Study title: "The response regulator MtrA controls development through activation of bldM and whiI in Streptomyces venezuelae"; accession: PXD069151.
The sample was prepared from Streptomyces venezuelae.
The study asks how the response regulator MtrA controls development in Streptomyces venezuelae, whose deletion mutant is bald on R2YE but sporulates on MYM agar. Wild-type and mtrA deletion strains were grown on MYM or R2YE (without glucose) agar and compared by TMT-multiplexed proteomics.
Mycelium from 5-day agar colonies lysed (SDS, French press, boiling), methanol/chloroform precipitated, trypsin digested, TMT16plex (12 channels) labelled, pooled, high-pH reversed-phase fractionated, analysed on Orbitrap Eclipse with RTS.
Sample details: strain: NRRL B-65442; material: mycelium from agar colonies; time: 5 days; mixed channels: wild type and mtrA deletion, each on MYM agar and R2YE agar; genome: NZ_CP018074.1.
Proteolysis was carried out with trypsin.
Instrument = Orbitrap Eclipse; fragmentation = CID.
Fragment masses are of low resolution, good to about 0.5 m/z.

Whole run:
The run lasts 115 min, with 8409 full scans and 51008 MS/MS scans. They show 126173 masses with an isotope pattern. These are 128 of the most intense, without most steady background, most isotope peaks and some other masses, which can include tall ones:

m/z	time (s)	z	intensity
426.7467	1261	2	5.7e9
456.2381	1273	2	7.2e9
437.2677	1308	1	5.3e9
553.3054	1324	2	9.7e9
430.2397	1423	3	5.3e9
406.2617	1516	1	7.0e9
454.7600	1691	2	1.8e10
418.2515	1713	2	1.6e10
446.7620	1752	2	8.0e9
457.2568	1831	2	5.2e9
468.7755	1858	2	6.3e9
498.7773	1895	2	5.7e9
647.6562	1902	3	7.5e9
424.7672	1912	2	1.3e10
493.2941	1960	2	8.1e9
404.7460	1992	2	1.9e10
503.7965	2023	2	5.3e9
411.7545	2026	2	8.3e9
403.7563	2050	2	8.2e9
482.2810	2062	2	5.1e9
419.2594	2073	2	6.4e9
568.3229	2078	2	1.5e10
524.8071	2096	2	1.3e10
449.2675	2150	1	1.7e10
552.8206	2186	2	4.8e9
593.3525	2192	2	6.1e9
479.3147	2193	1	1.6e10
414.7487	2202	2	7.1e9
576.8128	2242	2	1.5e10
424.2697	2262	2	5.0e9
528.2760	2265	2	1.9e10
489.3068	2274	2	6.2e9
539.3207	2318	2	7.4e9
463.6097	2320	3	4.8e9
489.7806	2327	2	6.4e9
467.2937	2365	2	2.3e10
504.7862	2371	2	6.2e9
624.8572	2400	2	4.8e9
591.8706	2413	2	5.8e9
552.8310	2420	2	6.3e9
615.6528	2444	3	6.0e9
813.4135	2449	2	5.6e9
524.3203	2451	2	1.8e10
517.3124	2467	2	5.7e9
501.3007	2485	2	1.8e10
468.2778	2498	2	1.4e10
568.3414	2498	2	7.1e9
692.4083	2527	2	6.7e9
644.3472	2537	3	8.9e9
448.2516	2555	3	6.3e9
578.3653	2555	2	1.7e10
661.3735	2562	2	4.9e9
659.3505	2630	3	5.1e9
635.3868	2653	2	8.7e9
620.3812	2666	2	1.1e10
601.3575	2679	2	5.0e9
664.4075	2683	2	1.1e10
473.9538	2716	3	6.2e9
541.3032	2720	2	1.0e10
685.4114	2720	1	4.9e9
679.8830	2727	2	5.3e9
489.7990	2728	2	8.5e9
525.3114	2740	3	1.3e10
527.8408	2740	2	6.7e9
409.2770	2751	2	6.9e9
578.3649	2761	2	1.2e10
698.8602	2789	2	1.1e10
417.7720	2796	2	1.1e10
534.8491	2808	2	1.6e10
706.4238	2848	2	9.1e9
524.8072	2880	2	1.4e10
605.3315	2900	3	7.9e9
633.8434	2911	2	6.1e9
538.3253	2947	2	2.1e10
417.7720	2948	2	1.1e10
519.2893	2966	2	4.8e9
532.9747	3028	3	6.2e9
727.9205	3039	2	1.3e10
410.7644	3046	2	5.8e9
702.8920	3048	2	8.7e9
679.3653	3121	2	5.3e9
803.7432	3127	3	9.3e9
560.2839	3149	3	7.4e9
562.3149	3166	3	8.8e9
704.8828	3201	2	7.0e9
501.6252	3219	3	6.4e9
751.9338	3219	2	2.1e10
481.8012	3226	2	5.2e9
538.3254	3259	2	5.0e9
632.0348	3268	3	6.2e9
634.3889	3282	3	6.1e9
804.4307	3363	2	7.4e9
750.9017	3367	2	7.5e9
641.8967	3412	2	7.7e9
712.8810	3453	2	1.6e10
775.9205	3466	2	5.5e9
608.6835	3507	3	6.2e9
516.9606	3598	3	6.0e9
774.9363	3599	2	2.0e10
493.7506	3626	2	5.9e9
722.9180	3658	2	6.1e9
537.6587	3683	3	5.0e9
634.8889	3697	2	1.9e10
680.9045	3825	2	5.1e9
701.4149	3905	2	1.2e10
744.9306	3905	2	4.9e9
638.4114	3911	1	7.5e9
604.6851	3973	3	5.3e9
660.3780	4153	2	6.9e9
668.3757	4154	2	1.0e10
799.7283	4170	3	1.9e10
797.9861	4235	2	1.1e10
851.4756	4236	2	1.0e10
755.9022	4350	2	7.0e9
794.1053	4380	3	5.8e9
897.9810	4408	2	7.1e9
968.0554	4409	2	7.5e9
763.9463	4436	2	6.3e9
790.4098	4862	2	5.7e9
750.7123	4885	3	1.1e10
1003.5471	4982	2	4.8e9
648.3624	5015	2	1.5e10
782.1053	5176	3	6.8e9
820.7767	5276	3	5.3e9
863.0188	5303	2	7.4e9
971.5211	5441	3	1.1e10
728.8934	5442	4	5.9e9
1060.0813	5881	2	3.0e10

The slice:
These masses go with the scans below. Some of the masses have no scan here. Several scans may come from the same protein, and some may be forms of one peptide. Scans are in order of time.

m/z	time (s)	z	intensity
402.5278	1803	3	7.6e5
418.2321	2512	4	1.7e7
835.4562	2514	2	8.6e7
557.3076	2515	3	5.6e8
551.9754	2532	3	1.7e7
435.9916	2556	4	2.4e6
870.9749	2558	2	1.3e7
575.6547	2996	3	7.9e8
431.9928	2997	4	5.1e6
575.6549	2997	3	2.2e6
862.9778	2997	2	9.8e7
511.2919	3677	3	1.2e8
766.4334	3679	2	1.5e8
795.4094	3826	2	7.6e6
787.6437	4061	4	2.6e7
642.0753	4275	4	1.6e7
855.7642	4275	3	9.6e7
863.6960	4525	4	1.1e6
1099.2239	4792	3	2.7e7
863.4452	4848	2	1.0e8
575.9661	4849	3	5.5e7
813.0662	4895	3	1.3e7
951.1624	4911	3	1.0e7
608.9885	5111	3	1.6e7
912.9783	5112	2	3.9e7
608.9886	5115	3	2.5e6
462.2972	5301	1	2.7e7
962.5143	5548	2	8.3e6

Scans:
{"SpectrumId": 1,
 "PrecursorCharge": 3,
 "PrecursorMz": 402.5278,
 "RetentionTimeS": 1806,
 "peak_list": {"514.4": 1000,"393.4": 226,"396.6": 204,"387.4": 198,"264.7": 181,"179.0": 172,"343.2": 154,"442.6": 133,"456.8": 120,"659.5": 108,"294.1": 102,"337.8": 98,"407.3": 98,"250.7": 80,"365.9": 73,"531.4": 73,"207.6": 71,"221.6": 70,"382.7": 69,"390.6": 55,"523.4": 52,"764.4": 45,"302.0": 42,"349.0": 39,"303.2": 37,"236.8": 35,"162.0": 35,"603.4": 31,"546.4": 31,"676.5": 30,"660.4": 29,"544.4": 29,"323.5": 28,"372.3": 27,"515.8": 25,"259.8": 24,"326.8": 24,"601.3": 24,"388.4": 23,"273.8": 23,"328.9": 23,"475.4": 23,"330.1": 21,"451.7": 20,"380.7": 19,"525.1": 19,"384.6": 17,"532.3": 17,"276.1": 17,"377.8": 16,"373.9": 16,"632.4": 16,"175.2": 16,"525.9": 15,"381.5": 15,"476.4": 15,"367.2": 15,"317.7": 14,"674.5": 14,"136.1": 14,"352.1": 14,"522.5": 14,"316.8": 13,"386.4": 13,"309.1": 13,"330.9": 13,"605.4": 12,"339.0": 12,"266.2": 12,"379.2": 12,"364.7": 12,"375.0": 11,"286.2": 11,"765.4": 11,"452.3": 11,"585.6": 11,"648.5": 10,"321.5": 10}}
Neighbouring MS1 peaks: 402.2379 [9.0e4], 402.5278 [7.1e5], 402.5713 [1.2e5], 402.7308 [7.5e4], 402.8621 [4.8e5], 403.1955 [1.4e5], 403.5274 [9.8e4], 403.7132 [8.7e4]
Best hit: [TMTpro]-HYAHVDC[Carbamidomethyl], probability 0.98
Ions assigned: 179.0 (y1), 294.1 (y2), 343.2 (b6^3+), 393.4 (y3), 396.6 (parent-H2O^3+), 407.3 (b4^2+), 442.6 (b1), 456.8 (b5^2+), 514.4 (b6^2+), 601.3 (y5), 676.5 (b3), 764.4 (y6), 765.4 (y6 M+1)

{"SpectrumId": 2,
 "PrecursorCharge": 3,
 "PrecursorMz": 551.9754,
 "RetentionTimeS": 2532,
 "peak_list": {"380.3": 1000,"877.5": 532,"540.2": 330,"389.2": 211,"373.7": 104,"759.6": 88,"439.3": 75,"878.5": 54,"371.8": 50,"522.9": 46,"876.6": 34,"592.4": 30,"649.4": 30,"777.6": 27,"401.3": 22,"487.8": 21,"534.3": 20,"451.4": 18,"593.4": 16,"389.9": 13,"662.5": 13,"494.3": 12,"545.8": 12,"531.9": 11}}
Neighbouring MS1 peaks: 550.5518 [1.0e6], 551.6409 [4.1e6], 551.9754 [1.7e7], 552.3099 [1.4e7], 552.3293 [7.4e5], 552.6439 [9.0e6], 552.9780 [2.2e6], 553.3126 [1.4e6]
Best hit: [TMTpro]-ATDGPMPQTK[TMTpro], probability 0.85
Ions assigned: 373.7 (b5^2+), 389.2 (y4^2+), 439.3 (b6^2+), 451.4 (y1), 487.8 (b7^2+), 522.9 (y7-H2O^2+), 592.4 (b3), 649.4 (b4), 759.6 (y4-H2O), 777.6 (y4), 877.5 (b6), 878.5 (b6 M+1)

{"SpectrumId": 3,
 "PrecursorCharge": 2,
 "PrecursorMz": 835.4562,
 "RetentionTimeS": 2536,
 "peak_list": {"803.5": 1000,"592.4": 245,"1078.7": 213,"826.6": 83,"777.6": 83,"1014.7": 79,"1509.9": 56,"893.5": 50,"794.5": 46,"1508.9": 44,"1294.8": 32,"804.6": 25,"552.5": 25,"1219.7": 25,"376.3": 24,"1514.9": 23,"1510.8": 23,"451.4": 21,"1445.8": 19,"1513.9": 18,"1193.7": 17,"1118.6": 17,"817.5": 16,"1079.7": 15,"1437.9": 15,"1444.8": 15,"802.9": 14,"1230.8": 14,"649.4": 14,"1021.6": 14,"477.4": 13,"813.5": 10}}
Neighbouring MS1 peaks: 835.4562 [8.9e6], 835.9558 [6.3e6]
Compared with scan 2, the neutral mass is about 15.99 Da heavier. The peaks in common include scan 2's b3, b4, y1 and y4. Moved by the same mass: that scan's b6 to 893.5.
Best hit: [TMTpro]-ATDGPM[Oxidation]PQTK[TMTpro], probability 0.99
Ions assigned: 376.3 (b1), 451.4 (y1), 477.4 (b2), 552.5 (y2), 592.4 (b3), 649.4 (b4), 777.6 (y4), 826.6 (parent-H2O^2+), 893.5 (b6), 1078.7 (y7), 1079.7 (y7 M+1), 1118.6 (b8), 1219.7 (b9), 1294.8 (y9)

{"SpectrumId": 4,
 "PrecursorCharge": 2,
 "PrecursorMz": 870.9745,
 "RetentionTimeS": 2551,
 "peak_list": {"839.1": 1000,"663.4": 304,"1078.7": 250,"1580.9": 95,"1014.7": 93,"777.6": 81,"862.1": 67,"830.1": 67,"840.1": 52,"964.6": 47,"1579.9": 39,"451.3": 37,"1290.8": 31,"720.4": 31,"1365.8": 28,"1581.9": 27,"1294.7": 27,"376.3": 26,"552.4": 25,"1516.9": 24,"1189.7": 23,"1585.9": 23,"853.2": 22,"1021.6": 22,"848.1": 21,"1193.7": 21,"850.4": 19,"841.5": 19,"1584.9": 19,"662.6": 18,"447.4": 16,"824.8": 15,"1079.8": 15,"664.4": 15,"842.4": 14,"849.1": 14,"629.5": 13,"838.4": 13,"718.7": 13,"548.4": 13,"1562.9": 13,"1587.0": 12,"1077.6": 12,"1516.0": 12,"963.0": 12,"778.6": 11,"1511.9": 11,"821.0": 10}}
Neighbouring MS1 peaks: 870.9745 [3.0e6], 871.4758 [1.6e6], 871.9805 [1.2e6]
Compared with scan 3, the neutral mass is about 71.04 Da heavier. The peaks in common include scan 3's b1, y1, y2, y4, y7 and y9. Shifted by that mass: scan 3's b2 to 548.4 (b3 here), b3 to 663.4 (b4 here), b4 to 720.4 (b5 here), b6 to 964.6 (b7 here), b8 to 1189.7 (b9 here).
Best hit: [TMTpro]-AATDGPM[Oxidation]PQTK[TMTpro], probability 0.99
Ions assigned: 376.3 (b1), 451.3 (y1), 548.4 (b3), 552.4 (y2), 663.4 (b4), 664.4 (b4 M+1), 720.4 (b5), 777.6 (y4), 778.6 (y4 M+1), 862.1 (parent-H2O^2+), 964.6 (b7), 1021.6 (y6), 1078.7 (y7), 1079.8 (y7 M+1), 1189.7 (b9), 1193.7 (y8), 1290.8 (b10), 1294.7 (y9), 1365.8 (y10)

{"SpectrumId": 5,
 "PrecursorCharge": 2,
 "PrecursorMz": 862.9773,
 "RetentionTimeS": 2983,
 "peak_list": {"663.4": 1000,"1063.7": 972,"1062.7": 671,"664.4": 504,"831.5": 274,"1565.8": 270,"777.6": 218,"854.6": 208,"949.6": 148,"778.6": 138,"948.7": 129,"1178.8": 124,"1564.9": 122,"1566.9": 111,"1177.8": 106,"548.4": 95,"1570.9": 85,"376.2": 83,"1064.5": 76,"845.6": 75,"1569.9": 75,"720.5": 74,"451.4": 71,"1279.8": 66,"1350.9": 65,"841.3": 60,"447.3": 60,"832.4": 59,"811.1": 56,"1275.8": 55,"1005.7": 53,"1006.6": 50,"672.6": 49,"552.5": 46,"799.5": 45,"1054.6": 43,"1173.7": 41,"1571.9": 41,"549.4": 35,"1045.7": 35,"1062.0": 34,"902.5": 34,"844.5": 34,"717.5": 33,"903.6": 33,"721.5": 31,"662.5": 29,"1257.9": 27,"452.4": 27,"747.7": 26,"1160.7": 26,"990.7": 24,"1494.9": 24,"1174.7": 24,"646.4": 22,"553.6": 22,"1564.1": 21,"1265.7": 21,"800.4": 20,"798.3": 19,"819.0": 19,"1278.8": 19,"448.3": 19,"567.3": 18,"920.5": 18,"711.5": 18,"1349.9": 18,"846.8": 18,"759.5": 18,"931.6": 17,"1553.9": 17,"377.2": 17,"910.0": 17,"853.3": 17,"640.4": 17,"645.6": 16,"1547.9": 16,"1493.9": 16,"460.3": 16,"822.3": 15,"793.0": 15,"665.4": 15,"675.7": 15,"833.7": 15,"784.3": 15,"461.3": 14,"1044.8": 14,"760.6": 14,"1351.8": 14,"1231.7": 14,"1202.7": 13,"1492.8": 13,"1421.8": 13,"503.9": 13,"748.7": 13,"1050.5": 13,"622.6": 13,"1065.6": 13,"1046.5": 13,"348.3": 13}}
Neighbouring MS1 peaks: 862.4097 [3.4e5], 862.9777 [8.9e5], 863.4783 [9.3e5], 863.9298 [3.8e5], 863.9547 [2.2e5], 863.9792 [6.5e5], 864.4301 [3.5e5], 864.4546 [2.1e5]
Against scan 4, the neutral mass is about 15.99 Da lighter. Recurring here: that scan's b1, b3, b4, b5, y1, y2 and y4. Shifted by that mass: scan 4's b7 to 948.7, b9 to 1173.7, y6 to 1005.7, y7 to 1062.7, y8 to 1177.8.
Best hit: [TMTpro]-AATDGPMPQTK[TMTpro], probability 0.99
Ions assigned: 376.2 (b1), 377.2 (b1 M+1), 447.3 (b2), 448.3 (b2 M+1), 451.4 (y1), 452.4 (y1 M+1), 548.4 (b3), 549.4 (b3 M+1), 552.5 (y2), 553.6 (y2 M+1), 662.5 (y3-H2O), 663.4 (b4), 664.4 (b4 M+1), 720.5 (b5), 721.5 (b5 M+1), 777.6 (y4), 778.6 (y4 M+1), 799.5 (b6-H2O), 800.4 (b6-H2O M+1), 948.7 (b7), 1005.7 (y6), 1062.7 (y7), 1160.7 (y8-NH3), 1173.7 (b9), 1174.7 (b9 M+1), 1177.8 (y8)

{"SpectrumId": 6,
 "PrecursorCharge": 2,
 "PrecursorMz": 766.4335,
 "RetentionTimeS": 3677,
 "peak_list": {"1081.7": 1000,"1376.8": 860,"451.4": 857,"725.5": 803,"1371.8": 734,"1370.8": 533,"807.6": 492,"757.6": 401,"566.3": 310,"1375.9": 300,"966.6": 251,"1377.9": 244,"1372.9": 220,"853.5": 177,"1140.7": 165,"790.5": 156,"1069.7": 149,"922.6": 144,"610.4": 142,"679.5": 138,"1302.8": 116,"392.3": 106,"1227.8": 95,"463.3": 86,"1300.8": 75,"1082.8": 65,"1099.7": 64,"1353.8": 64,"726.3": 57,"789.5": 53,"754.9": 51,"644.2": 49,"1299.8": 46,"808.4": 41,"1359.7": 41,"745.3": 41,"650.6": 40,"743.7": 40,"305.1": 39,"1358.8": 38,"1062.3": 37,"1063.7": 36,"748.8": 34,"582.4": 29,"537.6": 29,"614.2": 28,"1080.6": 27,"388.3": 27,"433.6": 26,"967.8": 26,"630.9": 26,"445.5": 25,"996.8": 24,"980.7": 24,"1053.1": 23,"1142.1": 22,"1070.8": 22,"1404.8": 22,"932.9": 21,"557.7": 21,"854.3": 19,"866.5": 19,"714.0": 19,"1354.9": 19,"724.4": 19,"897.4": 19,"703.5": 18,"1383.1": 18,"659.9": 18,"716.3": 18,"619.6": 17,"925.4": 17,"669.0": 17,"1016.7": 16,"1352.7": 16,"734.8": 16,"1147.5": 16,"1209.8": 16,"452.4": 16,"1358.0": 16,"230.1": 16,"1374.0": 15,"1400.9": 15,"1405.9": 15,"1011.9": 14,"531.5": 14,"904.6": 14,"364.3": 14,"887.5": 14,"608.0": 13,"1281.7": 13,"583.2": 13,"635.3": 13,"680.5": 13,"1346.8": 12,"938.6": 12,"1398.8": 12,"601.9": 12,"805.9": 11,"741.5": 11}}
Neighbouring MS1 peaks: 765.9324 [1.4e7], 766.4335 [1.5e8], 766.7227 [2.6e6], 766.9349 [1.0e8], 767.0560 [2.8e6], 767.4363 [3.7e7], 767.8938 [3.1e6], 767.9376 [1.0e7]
Best hit: [TMTpro]-SAFDQIDK[TMTpro], probability 0.99
Ions assigned: 392.3 (b1), 445.5 (b2-H2O), 451.4 (y1), 452.4 (y1 M+1), 463.3 (b2), 566.3 (y2), 582.4 (a3), 610.4 (b3), 679.5 (y3), 680.5 (y3 M+1), 725.5 (b4), 726.3 (b4 M+1), 757.6 (parent-H2O^2+), 789.5 (y4-H2O), 790.5 (y4-NH3), 807.6 (y4), 808.4 (y4 M+1), 853.5 (b5), 922.6 (y5), 966.6 (b6), 967.8 (b6 M+1), 1063.7 (b7-H2O), 1069.7 (y6), 1070.8 (y6 M+1), 1081.7 (b7), 1082.8 (b7 M+1), 1140.7 (y7)

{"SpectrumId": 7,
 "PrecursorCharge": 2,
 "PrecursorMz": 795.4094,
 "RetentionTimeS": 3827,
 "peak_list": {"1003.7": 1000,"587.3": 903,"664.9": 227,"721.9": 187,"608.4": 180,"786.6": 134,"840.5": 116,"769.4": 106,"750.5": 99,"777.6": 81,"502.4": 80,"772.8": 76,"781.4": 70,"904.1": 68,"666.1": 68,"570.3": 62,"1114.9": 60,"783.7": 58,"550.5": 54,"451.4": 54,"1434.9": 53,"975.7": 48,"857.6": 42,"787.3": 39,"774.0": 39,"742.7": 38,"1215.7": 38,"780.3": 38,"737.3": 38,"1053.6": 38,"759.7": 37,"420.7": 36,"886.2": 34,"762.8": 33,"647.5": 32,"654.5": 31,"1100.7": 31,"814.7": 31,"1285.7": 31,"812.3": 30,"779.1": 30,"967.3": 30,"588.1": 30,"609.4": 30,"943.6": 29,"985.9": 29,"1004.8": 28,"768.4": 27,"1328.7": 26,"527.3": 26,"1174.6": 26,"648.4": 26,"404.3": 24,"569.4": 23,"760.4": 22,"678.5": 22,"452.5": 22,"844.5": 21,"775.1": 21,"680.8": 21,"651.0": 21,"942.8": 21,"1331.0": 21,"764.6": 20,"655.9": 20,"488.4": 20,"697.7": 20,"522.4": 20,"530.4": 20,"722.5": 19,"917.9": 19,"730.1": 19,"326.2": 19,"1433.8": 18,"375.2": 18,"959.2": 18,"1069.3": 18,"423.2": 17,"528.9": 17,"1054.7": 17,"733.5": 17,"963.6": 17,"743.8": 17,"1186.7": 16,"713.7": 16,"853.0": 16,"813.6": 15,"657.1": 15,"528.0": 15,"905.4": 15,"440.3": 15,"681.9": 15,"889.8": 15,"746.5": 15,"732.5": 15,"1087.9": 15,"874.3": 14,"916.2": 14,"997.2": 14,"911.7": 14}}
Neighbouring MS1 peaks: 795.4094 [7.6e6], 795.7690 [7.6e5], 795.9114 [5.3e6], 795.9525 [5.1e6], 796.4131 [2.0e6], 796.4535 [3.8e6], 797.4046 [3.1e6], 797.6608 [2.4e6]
Best hit: [TMTpro]-VLHDAYPDLNE, probability 0.99
Ions assigned: 404.3 (b1), 502.4 (b6^2+), 569.4 (y5-H2O), 570.3 (y5-NH3), 587.3 (y5), 588.1 (y5 M+1), 608.4 (b8^2+), 654.5 (b3), 664.9 (b9^2+), 721.9 (b10^2+), 750.5 (y6), 769.4 (b4), 786.6 (parent-H2O^2+), 840.5 (b5), 1003.7 (b6), 1004.8 (b6 M+1), 1100.7 (b7), 1215.7 (b8), 1328.7 (b9)

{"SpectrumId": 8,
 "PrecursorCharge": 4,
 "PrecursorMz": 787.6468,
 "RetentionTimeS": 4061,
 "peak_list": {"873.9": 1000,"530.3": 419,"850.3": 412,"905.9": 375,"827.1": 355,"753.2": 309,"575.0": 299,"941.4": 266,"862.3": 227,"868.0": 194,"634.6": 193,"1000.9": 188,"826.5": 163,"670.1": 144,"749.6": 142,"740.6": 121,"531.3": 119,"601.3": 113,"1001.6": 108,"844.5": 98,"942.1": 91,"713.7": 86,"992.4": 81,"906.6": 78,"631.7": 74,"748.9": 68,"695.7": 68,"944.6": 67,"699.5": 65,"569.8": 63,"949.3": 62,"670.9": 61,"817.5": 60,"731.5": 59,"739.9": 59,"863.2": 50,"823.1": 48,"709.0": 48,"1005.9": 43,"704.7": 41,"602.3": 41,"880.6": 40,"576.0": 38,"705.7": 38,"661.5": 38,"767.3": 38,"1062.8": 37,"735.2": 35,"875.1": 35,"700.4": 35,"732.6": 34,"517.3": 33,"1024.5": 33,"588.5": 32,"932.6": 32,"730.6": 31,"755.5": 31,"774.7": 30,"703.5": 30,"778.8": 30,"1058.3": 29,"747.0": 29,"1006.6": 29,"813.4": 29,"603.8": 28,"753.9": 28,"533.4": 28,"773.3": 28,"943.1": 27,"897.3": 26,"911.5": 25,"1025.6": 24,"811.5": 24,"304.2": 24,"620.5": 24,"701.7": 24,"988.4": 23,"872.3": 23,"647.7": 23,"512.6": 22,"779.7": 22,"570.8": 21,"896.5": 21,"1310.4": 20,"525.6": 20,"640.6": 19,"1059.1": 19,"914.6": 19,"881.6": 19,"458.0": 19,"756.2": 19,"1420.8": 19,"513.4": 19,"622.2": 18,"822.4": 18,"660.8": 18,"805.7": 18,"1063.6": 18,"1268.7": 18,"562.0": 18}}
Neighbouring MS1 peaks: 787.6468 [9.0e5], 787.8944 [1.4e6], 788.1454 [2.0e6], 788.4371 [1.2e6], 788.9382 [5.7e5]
Best hit: VLHDAYPDLNEASAFDQIDK[TMTpro]APEER, probability 0.99
Ions assigned: 304.2 (y2), 530.3 (y4), 531.3 (y4 M+1), 575.0 (y7^2+ or y12^3+), 601.3 (y5), 602.3 (y5 M+1), 634.6 (b11^2+), 670.1 (b12^2+), 699.5 (b6), 700.4 (b6 M+1), 713.7 (b13^2+), 748.9 (b14^2+), 753.2 (y10^2+), 826.5 (y11^2+), 862.3 (y12^2+), 873.9 (b21^3+), 905.9 (y13^2+ or b22^3+), 911.5 (b8), 941.4 (y14^2+), 1000.9 (b18^2+), 1006.6 (b9-H2O), 1024.5 (b9), 1025.6 (b9 M+1)

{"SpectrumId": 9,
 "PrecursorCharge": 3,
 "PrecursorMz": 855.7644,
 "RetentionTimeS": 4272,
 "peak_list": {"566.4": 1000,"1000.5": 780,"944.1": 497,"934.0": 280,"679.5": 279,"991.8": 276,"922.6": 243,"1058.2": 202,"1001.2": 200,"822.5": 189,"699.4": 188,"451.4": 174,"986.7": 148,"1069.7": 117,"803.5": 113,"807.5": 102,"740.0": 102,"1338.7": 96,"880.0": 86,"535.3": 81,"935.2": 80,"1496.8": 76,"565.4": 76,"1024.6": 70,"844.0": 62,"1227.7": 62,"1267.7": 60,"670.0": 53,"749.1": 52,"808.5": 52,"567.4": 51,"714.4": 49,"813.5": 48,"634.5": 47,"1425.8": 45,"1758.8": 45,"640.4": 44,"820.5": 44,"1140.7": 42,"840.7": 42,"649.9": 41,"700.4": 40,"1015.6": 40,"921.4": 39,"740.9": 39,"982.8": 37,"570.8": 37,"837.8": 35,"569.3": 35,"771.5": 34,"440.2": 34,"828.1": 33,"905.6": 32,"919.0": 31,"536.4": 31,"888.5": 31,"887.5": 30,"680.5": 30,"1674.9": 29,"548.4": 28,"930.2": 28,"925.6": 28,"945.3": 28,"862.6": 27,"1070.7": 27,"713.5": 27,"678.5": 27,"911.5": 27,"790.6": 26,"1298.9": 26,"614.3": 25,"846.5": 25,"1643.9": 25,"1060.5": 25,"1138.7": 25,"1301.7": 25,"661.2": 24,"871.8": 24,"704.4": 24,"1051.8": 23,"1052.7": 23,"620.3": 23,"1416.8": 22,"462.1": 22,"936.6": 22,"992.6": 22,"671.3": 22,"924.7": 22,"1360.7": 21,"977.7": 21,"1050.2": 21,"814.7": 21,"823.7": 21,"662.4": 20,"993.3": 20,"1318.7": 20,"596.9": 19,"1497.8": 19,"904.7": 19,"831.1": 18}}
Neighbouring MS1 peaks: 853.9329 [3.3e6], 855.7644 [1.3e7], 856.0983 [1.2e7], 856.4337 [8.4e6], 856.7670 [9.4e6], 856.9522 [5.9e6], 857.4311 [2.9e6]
Compared with scan 8, the neutral mass is about 582.29 Da lighter. Shared peaks include that scan's b6, b8, b9, b11^2+, b12^2+, b13^2+ and b18^2+. Shifted by that mass, divided by the ion's charge: that scan's y11^2+ to 535.3 (y6^2+ here).
Best hit: VLHDAYPDLNEASAFDQIDK[TMTpro], probability 0.99
Ions assigned: 451.4 (y1), 535.3 (y6^2+), 548.4 (y2-H2O), 566.4 (y2), 567.4 (y2 M+1), 634.5 (b11^2+), 670.0 (b12^2+), 679.5 (y3), 680.5 (y3 M+1), 699.4 (b6), 700.4 (b6 M+1), 713.5 (b13^2+), 714.4 (y10^2+), 740.0 (b14-H2O^2+), 771.5 (y11^2+), 807.5 (y4), 808.5 (y4 M+1), 822.5 (b15^2+), 828.1 (y12^2+), 880.0 (b16^2+), 905.6 (y5-NH3), 911.5 (b8), 922.6 (y5), 934.0 (y14^2+), 944.1 (b17^2+), 991.8 (b18-H2O^2+), 1000.5 (b18^2+), 1015.6 (y15^2+), 1024.6 (b9), 1058.2 (b19^2+), 1069.7 (y6), 1070.7 (y6 M+1), 1138.7 (b10), 1140.7 (y7), 1227.7 (y8), 1267.7 (b11), 1298.9 (y9), 1338.7 (b12), 1425.8 (b13), 1496.8 (b14), 1497.8 (b14 M+1), 1643.9 (b15), 1758.8 (b16)

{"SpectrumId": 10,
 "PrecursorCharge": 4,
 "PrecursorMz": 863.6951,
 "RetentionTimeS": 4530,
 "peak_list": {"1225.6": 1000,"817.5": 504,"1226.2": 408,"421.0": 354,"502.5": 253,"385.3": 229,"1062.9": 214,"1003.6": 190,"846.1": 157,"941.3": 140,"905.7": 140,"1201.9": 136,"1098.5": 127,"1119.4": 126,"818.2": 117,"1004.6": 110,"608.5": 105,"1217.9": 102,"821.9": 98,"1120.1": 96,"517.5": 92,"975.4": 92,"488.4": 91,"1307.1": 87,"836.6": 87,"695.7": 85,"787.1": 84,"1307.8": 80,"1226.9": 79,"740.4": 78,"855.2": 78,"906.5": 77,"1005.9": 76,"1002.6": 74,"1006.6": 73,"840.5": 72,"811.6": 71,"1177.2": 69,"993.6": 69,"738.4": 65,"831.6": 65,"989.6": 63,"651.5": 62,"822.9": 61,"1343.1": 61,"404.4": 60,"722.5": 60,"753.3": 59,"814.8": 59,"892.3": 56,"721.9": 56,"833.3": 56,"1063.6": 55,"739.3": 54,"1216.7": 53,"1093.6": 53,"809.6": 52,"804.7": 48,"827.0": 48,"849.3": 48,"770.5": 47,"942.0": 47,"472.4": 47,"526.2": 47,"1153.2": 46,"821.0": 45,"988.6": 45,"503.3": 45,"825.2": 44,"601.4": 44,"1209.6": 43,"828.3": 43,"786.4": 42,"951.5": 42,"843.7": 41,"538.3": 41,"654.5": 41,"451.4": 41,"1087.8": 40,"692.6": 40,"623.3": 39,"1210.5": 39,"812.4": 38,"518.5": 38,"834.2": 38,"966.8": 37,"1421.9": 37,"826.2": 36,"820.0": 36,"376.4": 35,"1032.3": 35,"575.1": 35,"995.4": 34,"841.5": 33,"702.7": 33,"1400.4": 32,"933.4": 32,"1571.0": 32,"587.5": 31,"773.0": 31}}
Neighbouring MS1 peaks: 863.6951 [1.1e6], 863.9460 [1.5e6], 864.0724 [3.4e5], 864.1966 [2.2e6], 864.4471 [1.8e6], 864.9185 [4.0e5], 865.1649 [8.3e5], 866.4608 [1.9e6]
Compared with scan 8, the neutral mass is about 304.19 Da heavier. Shared peaks include that scan's y5 and y14^2+. Moved by the same mass, divided by the ion's charge: scan 8's b6 to 1003.6, b12^2+ to 821.9, y10^2+ to 905.7 (y13^2+ here).
Best hit: [TMTpro]-VLHDAYPDLNEASAFDQIDK[TMTpro]APEER, probability 0.99
Ions assigned: 385.3 (b4^2+), 421.0 (b5^2+), 502.5 (b6^2+), 517.5 (b2 or y6^2+), 601.4 (y5), 608.5 (b8^2+), 654.5 (b3), 695.7 (y9^2+), 817.5 (y19^3+), 821.9 (b12^2+), 840.5 (b5), 841.5 (b5 M+1), 905.7 (y13^2+), 941.3 (y14^2+), 1003.6 (b6), 1004.6 (b6 M+1), 1062.9 (y16^2+), 1119.4 (y17^2+), 1225.6 (y19^2+), 1307.1 (y20^2+)

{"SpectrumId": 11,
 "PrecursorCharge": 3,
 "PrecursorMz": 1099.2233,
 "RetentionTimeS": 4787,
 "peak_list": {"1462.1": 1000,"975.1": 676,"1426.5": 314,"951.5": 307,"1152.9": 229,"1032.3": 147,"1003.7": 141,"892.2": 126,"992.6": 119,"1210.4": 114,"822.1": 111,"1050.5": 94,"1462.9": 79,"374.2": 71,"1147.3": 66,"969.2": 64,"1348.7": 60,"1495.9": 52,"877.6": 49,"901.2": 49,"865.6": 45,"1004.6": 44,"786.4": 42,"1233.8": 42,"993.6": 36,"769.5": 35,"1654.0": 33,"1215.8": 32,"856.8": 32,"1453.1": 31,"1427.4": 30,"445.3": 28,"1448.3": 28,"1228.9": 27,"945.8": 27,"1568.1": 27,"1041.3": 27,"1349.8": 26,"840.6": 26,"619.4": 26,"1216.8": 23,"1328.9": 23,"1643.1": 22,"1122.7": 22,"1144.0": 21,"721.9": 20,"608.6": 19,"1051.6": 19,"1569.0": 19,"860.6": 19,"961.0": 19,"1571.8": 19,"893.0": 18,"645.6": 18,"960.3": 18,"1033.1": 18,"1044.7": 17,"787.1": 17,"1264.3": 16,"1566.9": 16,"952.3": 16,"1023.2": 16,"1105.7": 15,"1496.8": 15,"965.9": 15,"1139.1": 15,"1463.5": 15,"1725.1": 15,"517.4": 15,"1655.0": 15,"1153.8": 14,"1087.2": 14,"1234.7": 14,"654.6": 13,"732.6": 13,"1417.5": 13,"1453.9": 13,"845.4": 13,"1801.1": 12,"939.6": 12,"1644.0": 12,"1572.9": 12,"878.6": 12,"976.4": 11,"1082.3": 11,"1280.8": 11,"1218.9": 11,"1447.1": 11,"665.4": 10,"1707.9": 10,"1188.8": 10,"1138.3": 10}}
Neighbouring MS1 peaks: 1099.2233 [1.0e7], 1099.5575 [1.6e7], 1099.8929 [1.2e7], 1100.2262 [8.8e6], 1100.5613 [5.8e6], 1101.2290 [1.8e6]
Compared with scan 10, this peptide measures about 156.10 Da lighter. Shared peaks include that scan's b5, b6 and b12^2+. Moved by the same mass, divided by the ion's charge: scan 10's y5 to 445.3 (y4 here), y17^2+ to 1041.3 (y16^2+ here), y19^2+ to 1147.3 (y18^2+ here), y20^2+ to 1228.9 (y19^2+ here).
Best hit: [TMTpro]-VLHDAYPDLNEASAFDQIDK[TMTpro]APEE, probability 0.99
Ions assigned: 374.2 (y3), 445.3 (y4), 721.9 (b10^2+), 769.5 (b4), 786.4 (b11^2+), 822.1 (b12^2+), 840.6 (b5), 865.6 (b13^2+), 877.6 (y5), 878.6 (y5 M+1), 892.2 (b14-H2O^2+), 901.2 (b14^2+), 951.5 (b20^3+), 992.6 (y6), 993.6 (y6 M+1), 1003.7 (b6), 1004.6 (b6 M+1), 1032.3 (b16^2+ or y16-H2O^2+), 1041.3 (y16^2+), 1050.5 (b23^3+), 1147.3 (y18^2+), 1152.9 (b18^2+), 1210.4 (b19^2+), 1228.9 (y19^2+), 1233.8 (y8), 1234.7 (y8 M+1), 1328.9 (b9), 1348.7 (y9), 1349.8 (y9 M+1), 1426.5 (b20^2+), 1462.1 (b21^2+), 1495.9 (y10), 1496.8 (y10 M+1), 1643.1 (b12), 1644.0 (b12 M+1), 1654.0 (y12), 1655.0 (y12 M+1)

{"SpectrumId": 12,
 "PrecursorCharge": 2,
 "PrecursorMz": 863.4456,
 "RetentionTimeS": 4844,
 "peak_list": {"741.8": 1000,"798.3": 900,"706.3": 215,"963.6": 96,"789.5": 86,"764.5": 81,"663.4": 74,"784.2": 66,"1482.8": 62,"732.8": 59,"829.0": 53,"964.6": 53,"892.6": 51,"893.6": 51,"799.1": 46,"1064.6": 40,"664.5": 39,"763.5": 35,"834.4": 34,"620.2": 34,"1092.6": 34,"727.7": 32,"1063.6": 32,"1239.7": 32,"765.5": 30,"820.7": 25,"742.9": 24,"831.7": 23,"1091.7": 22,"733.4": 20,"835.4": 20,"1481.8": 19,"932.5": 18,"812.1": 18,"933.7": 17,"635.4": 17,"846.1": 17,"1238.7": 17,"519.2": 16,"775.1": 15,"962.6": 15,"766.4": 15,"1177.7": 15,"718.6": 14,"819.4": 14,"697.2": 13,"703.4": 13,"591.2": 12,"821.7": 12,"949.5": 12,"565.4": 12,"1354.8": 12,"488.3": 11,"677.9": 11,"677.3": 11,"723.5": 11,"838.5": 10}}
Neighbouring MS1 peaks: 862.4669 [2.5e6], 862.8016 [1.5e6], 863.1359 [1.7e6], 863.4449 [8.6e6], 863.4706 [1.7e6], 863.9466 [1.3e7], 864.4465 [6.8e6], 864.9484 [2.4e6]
Best hit: [TMTpro]-NMITGAAQM[Oxidation]DGAIL, probability 0.90
Ions assigned: 663.4 (b3), 664.5 (b3 M+1), 763.5 (y7), 764.5 (b4), 765.5 (b4 M+1), 834.4 (y8), 835.4 (y8 M+1), 892.6 (b6), 963.6 (b7), 964.6 (b7 M+1), 1091.7 (b8), 1238.7 (b9), 1481.8 (b12)

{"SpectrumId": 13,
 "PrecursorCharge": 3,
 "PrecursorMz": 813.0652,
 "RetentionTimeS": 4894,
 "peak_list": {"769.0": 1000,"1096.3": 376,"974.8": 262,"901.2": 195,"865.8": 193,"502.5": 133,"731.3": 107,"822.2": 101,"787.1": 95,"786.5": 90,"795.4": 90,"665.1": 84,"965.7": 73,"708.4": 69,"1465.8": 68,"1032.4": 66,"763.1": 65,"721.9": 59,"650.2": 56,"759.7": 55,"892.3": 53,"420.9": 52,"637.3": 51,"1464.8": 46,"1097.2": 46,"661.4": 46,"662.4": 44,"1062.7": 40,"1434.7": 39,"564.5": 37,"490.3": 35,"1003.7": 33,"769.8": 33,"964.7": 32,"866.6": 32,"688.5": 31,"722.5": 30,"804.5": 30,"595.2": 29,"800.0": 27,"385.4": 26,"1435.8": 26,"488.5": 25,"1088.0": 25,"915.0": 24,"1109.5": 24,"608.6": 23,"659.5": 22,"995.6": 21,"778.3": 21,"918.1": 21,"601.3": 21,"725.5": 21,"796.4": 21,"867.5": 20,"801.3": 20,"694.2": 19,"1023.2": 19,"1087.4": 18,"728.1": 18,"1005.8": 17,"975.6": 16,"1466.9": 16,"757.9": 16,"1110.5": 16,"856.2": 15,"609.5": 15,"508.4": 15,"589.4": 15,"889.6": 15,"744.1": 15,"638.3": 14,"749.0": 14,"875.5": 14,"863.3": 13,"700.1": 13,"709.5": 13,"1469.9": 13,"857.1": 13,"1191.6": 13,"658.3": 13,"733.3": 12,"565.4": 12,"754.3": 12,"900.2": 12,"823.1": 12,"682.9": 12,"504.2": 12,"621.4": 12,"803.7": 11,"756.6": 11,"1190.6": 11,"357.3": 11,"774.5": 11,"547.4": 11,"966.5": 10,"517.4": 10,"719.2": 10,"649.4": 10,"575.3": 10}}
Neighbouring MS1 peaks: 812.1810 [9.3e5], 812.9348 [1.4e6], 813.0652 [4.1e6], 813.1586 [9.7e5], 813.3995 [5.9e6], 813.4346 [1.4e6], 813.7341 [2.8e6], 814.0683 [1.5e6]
Relative to scan 7, the neutral mass is about 847.37 Da heavier. The peaks in common include that scan's b6, b6^2+, b9^2+ and b10^2+. Moved by the same mass: that scan's y5 to 1434.7 (y13 here).
Best hit: [TMTpro]-VLHDAYPDLNEASAFDQID, probability 0.99
Ions assigned: 385.4 (b4^2+), 420.9 (b5^2+), 490.3 (y4), 502.5 (b6^2+), 637.3 (y5), 638.3 (y5 M+1), 665.1 (b9^2+), 708.4 (y6), 709.5 (y6 M+1), 721.9 (b10^2+), 786.5 (b11^2+), 795.4 (y7), 796.4 (y7 M+1), 822.2 (b12^2+), 865.8 (b13^2+), 901.2 (b14^2+), 974.8 (b15^2+), 995.6 (y9), 1003.7 (b6), 1096.3 (b17^2+), 1109.5 (y10), 1110.5 (y10 M+1), 1434.7 (y13), 1435.8 (y13 M+1)

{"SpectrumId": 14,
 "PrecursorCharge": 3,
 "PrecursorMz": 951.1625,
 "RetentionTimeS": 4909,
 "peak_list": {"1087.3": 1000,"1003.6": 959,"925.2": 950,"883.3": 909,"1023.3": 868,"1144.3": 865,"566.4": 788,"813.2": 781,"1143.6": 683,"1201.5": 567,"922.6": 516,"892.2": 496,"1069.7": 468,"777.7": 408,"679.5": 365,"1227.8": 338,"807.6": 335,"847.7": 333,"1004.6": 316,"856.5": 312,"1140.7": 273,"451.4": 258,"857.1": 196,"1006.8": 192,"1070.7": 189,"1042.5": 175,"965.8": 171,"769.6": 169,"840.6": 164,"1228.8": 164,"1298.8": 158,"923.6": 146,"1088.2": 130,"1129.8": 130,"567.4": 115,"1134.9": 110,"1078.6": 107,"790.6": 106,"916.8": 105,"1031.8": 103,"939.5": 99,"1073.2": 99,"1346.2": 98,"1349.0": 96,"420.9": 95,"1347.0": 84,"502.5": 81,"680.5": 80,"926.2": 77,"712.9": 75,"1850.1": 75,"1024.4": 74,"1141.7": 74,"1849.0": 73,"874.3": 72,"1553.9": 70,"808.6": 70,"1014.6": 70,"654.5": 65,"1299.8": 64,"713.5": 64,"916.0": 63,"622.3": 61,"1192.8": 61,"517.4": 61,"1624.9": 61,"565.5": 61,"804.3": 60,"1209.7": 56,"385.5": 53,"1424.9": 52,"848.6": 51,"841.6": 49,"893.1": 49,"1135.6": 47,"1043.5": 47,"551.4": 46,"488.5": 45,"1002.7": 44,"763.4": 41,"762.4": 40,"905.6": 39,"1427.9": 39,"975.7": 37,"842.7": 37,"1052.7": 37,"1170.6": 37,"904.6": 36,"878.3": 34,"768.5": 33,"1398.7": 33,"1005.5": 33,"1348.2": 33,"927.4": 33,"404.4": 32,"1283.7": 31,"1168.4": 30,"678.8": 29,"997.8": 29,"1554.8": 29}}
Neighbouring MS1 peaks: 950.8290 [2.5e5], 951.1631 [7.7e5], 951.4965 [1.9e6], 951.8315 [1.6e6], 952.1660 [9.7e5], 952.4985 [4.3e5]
Compared with scan 9, the neutral mass is about 286.19 Da heavier. Shared peaks include scan 9's y2, y3, y4, y5, y6, y7, y8 and y9. Moved by the same mass, divided by the ion's charge: scan 9's b10 to 1424.9, b11 to 1553.9, b11^2+ to 777.7, b12 to 1624.9, b12^2+ to 813.2.
Best hit: [TMTpro]-VLHDAYPD[Dehydrated]LNEASAFDQIDK[TMTpro], probability 0.70; or [TMTpro]-VLHDAYPDLNE[Dehydrated]ASAFDQIDK[TMTpro], probability 0.10
Ions assigned (first sequence): 385.5 (b4^2+), 404.4 (b1), 420.9 (b5^2+), 451.4 (y1), 502.5 (b6^2+), 517.4 (b2), 566.4 (y2), 567.4 (y2 M+1), 654.5 (b3), 679.5 (y3), 680.5 (y3 M+1), 712.9 (b10^2+), 768.5 (b11-H2O^2+), 769.6 (b4), 777.7 (b11^2+), 790.6 (y4-NH3), 807.6 (y4), 808.6 (y4 M+1), 813.2 (b12^2+), 840.6 (b5), 841.6 (b5 M+1), 847.7 (b13-H2O^2+), 856.5 (b13^2+), 892.2 (b14^2+), 904.6 (y5-H2O), 905.6 (y5-NH3), 916.0 (y14-H2O^2+), 922.6 (y5), 923.6 (y5 M+1), 925.2 (y14^2+), 965.8 (b15^2+), 975.7 (a6), 1003.6 (b6), 1004.6 (b6 M+1), 1006.8 (y15^2+), 1023.3 (b16^2+), 1042.5 (y16^2+), 1052.7 (y6-NH3), 1069.7 (y6), 1070.7 (y6 M+1), 1087.3 (b17^2+), 1134.9 (b18-H2O^2+), 1140.7 (y7), 1141.7 (y7 M+1), 1143.6 (b18^2+), 1168.4 (y18^2+), 1201.5 (b19^2+), 1209.7 (y8-H2O), 1227.8 (y8), 1228.8 (y8 M+1), 1298.8 (y9), 1299.8 (y9 M+1), 1424.9 (b10), 1427.9 (y10), 1553.9 (b11), 1554.8 (b11 M+1), 1624.9 (b12), 1849.0 (y14), 1850.1 (y14 M+1)

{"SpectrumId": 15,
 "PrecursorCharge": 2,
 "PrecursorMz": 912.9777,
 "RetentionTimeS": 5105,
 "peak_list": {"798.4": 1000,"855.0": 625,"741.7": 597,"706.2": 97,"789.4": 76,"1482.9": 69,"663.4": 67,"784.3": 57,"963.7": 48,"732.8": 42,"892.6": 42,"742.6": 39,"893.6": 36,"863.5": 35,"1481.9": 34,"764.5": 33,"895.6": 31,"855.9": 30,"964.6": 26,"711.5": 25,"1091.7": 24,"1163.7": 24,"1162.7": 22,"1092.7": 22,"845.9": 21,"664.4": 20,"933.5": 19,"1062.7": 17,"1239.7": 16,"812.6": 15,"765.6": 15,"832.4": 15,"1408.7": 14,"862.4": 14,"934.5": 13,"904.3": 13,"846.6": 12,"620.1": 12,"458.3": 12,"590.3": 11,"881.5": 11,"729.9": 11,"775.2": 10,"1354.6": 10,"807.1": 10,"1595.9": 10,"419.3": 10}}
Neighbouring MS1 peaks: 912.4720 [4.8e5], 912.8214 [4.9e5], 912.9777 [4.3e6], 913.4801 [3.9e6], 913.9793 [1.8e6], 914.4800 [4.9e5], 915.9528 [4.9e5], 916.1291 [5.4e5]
Relative to scan 12, this peptide measures about 99.06 Da heavier. Recurring here: scan 12's b3, b4, b6, b7, b8 and b12.
Best hit: [TMTpro]-NMITGAAQM[Oxidation]DGAILV, probability 0.85
Ions assigned: 663.4 (b3), 664.4 (b3 M+1), 706.2 (b11^2+), 764.5 (b4), 765.6 (b4 M+1), 892.6 (b6), 963.7 (b7), 964.6 (b7 M+1), 1091.7 (b8), 1162.7 (y12), 1481.9 (b12)

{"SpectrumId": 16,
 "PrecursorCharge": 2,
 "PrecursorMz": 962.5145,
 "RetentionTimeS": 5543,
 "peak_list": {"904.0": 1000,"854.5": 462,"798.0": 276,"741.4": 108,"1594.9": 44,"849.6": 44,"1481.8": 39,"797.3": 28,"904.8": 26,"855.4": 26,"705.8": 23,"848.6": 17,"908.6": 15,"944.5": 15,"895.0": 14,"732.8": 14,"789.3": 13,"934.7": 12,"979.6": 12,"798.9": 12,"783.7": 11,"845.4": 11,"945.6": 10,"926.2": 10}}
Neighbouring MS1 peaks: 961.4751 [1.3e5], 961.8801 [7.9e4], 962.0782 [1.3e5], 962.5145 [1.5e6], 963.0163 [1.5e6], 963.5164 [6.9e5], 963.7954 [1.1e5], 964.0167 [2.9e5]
Best hit: [TMTpro]-NM[Oxidation]ITGAAQMDGAILVV, probability 0.90
Ions assigned: 741.4 (b12^2+), 798.0 (b13^2+), 908.6 (b6), 979.6 (b7), 1481.8 (b12), 1594.9 (b13)

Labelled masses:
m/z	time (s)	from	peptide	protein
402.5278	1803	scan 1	[TMTpro]-HYAHVDC[Carbamidomethyl]	tuf
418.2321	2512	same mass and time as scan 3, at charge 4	[TMTpro]-ATDGPM[Oxidation]PQTK[TMTpro]	tuf
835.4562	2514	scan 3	[TMTpro]-ATDGPM[Oxidation]PQTK[TMTpro]	tuf
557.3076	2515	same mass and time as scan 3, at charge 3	[TMTpro]-ATDGPM[Oxidation]PQTK[TMTpro]	tuf
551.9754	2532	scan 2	[TMTpro]-ATDGPMPQTK[TMTpro]	tuf
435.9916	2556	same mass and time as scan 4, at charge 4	[TMTpro]-AATDGPM[Oxidation]PQTK[TMTpro]	tuf
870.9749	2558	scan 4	[TMTpro]-AATDGPM[Oxidation]PQTK[TMTpro]	tuf
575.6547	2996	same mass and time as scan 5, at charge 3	[TMTpro]-AATDGPMPQTK[TMTpro]	tuf
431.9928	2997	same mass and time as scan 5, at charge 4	[TMTpro]-AATDGPMPQTK[TMTpro]	tuf
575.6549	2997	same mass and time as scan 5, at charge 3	[TMTpro]-AATDGPMPQTK[TMTpro]	tuf
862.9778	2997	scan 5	[TMTpro]-AATDGPMPQTK[TMTpro]	tuf
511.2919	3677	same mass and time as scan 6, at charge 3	[TMTpro]-SAFDQIDK[TMTpro]	tuf
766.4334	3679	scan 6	[TMTpro]-SAFDQIDK[TMTpro]	tuf
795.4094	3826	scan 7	[TMTpro]-VLHDAYPDLNE	tuf
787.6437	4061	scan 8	VLHDAYPDLNEASAFDQIDK[TMTpro]APEER	tuf
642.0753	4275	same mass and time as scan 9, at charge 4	VLHDAYPDLNEASAFDQIDK[TMTpro]	tuf
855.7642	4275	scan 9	VLHDAYPDLNEASAFDQIDK[TMTpro]	tuf
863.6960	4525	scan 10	[TMTpro]-VLHDAYPDLNEASAFDQIDK[TMTpro]APEER	tuf
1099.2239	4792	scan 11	[TMTpro]-VLHDAYPDLNEASAFDQIDK[TMTpro]APEE	tuf
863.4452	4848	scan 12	[TMTpro]-NMITGAAQM[Oxidation]DGAIL	tuf
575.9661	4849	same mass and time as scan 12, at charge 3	[TMTpro]-NMITGAAQM[Oxidation]DGAIL	tuf
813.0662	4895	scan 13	[TMTpro]-VLHDAYPDLNEASAFDQID	tuf
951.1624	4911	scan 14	[TMTpro]-VLHDAYPD[Dehydrated]LNEASAFDQIDK[TMTpro] (uncertain)	tuf, if the peptide is right
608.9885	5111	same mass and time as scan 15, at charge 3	[TMTpro]-NMITGAAQM[Oxidation]DGAILV	tuf
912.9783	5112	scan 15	[TMTpro]-NMITGAAQM[Oxidation]DGAILV	tuf
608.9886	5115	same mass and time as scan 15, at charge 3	[TMTpro]-NMITGAAQM[Oxidation]DGAILV	tuf
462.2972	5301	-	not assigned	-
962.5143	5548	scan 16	[TMTpro]-NM[Oxidation]ITGAAQMDGAILVV	tuf

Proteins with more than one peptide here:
- Scans 1, 2, 3, 4, 5, 6, 7, 8, 9, 10, 11, 12, 13, 15 and 16: 12 peptides of Elongation factor Tu (tuf, A0A5P2BKF2). These scans cover residues 35-59, 78-84 and 93-119 of its 397 residues. Scan 14 may belong here too.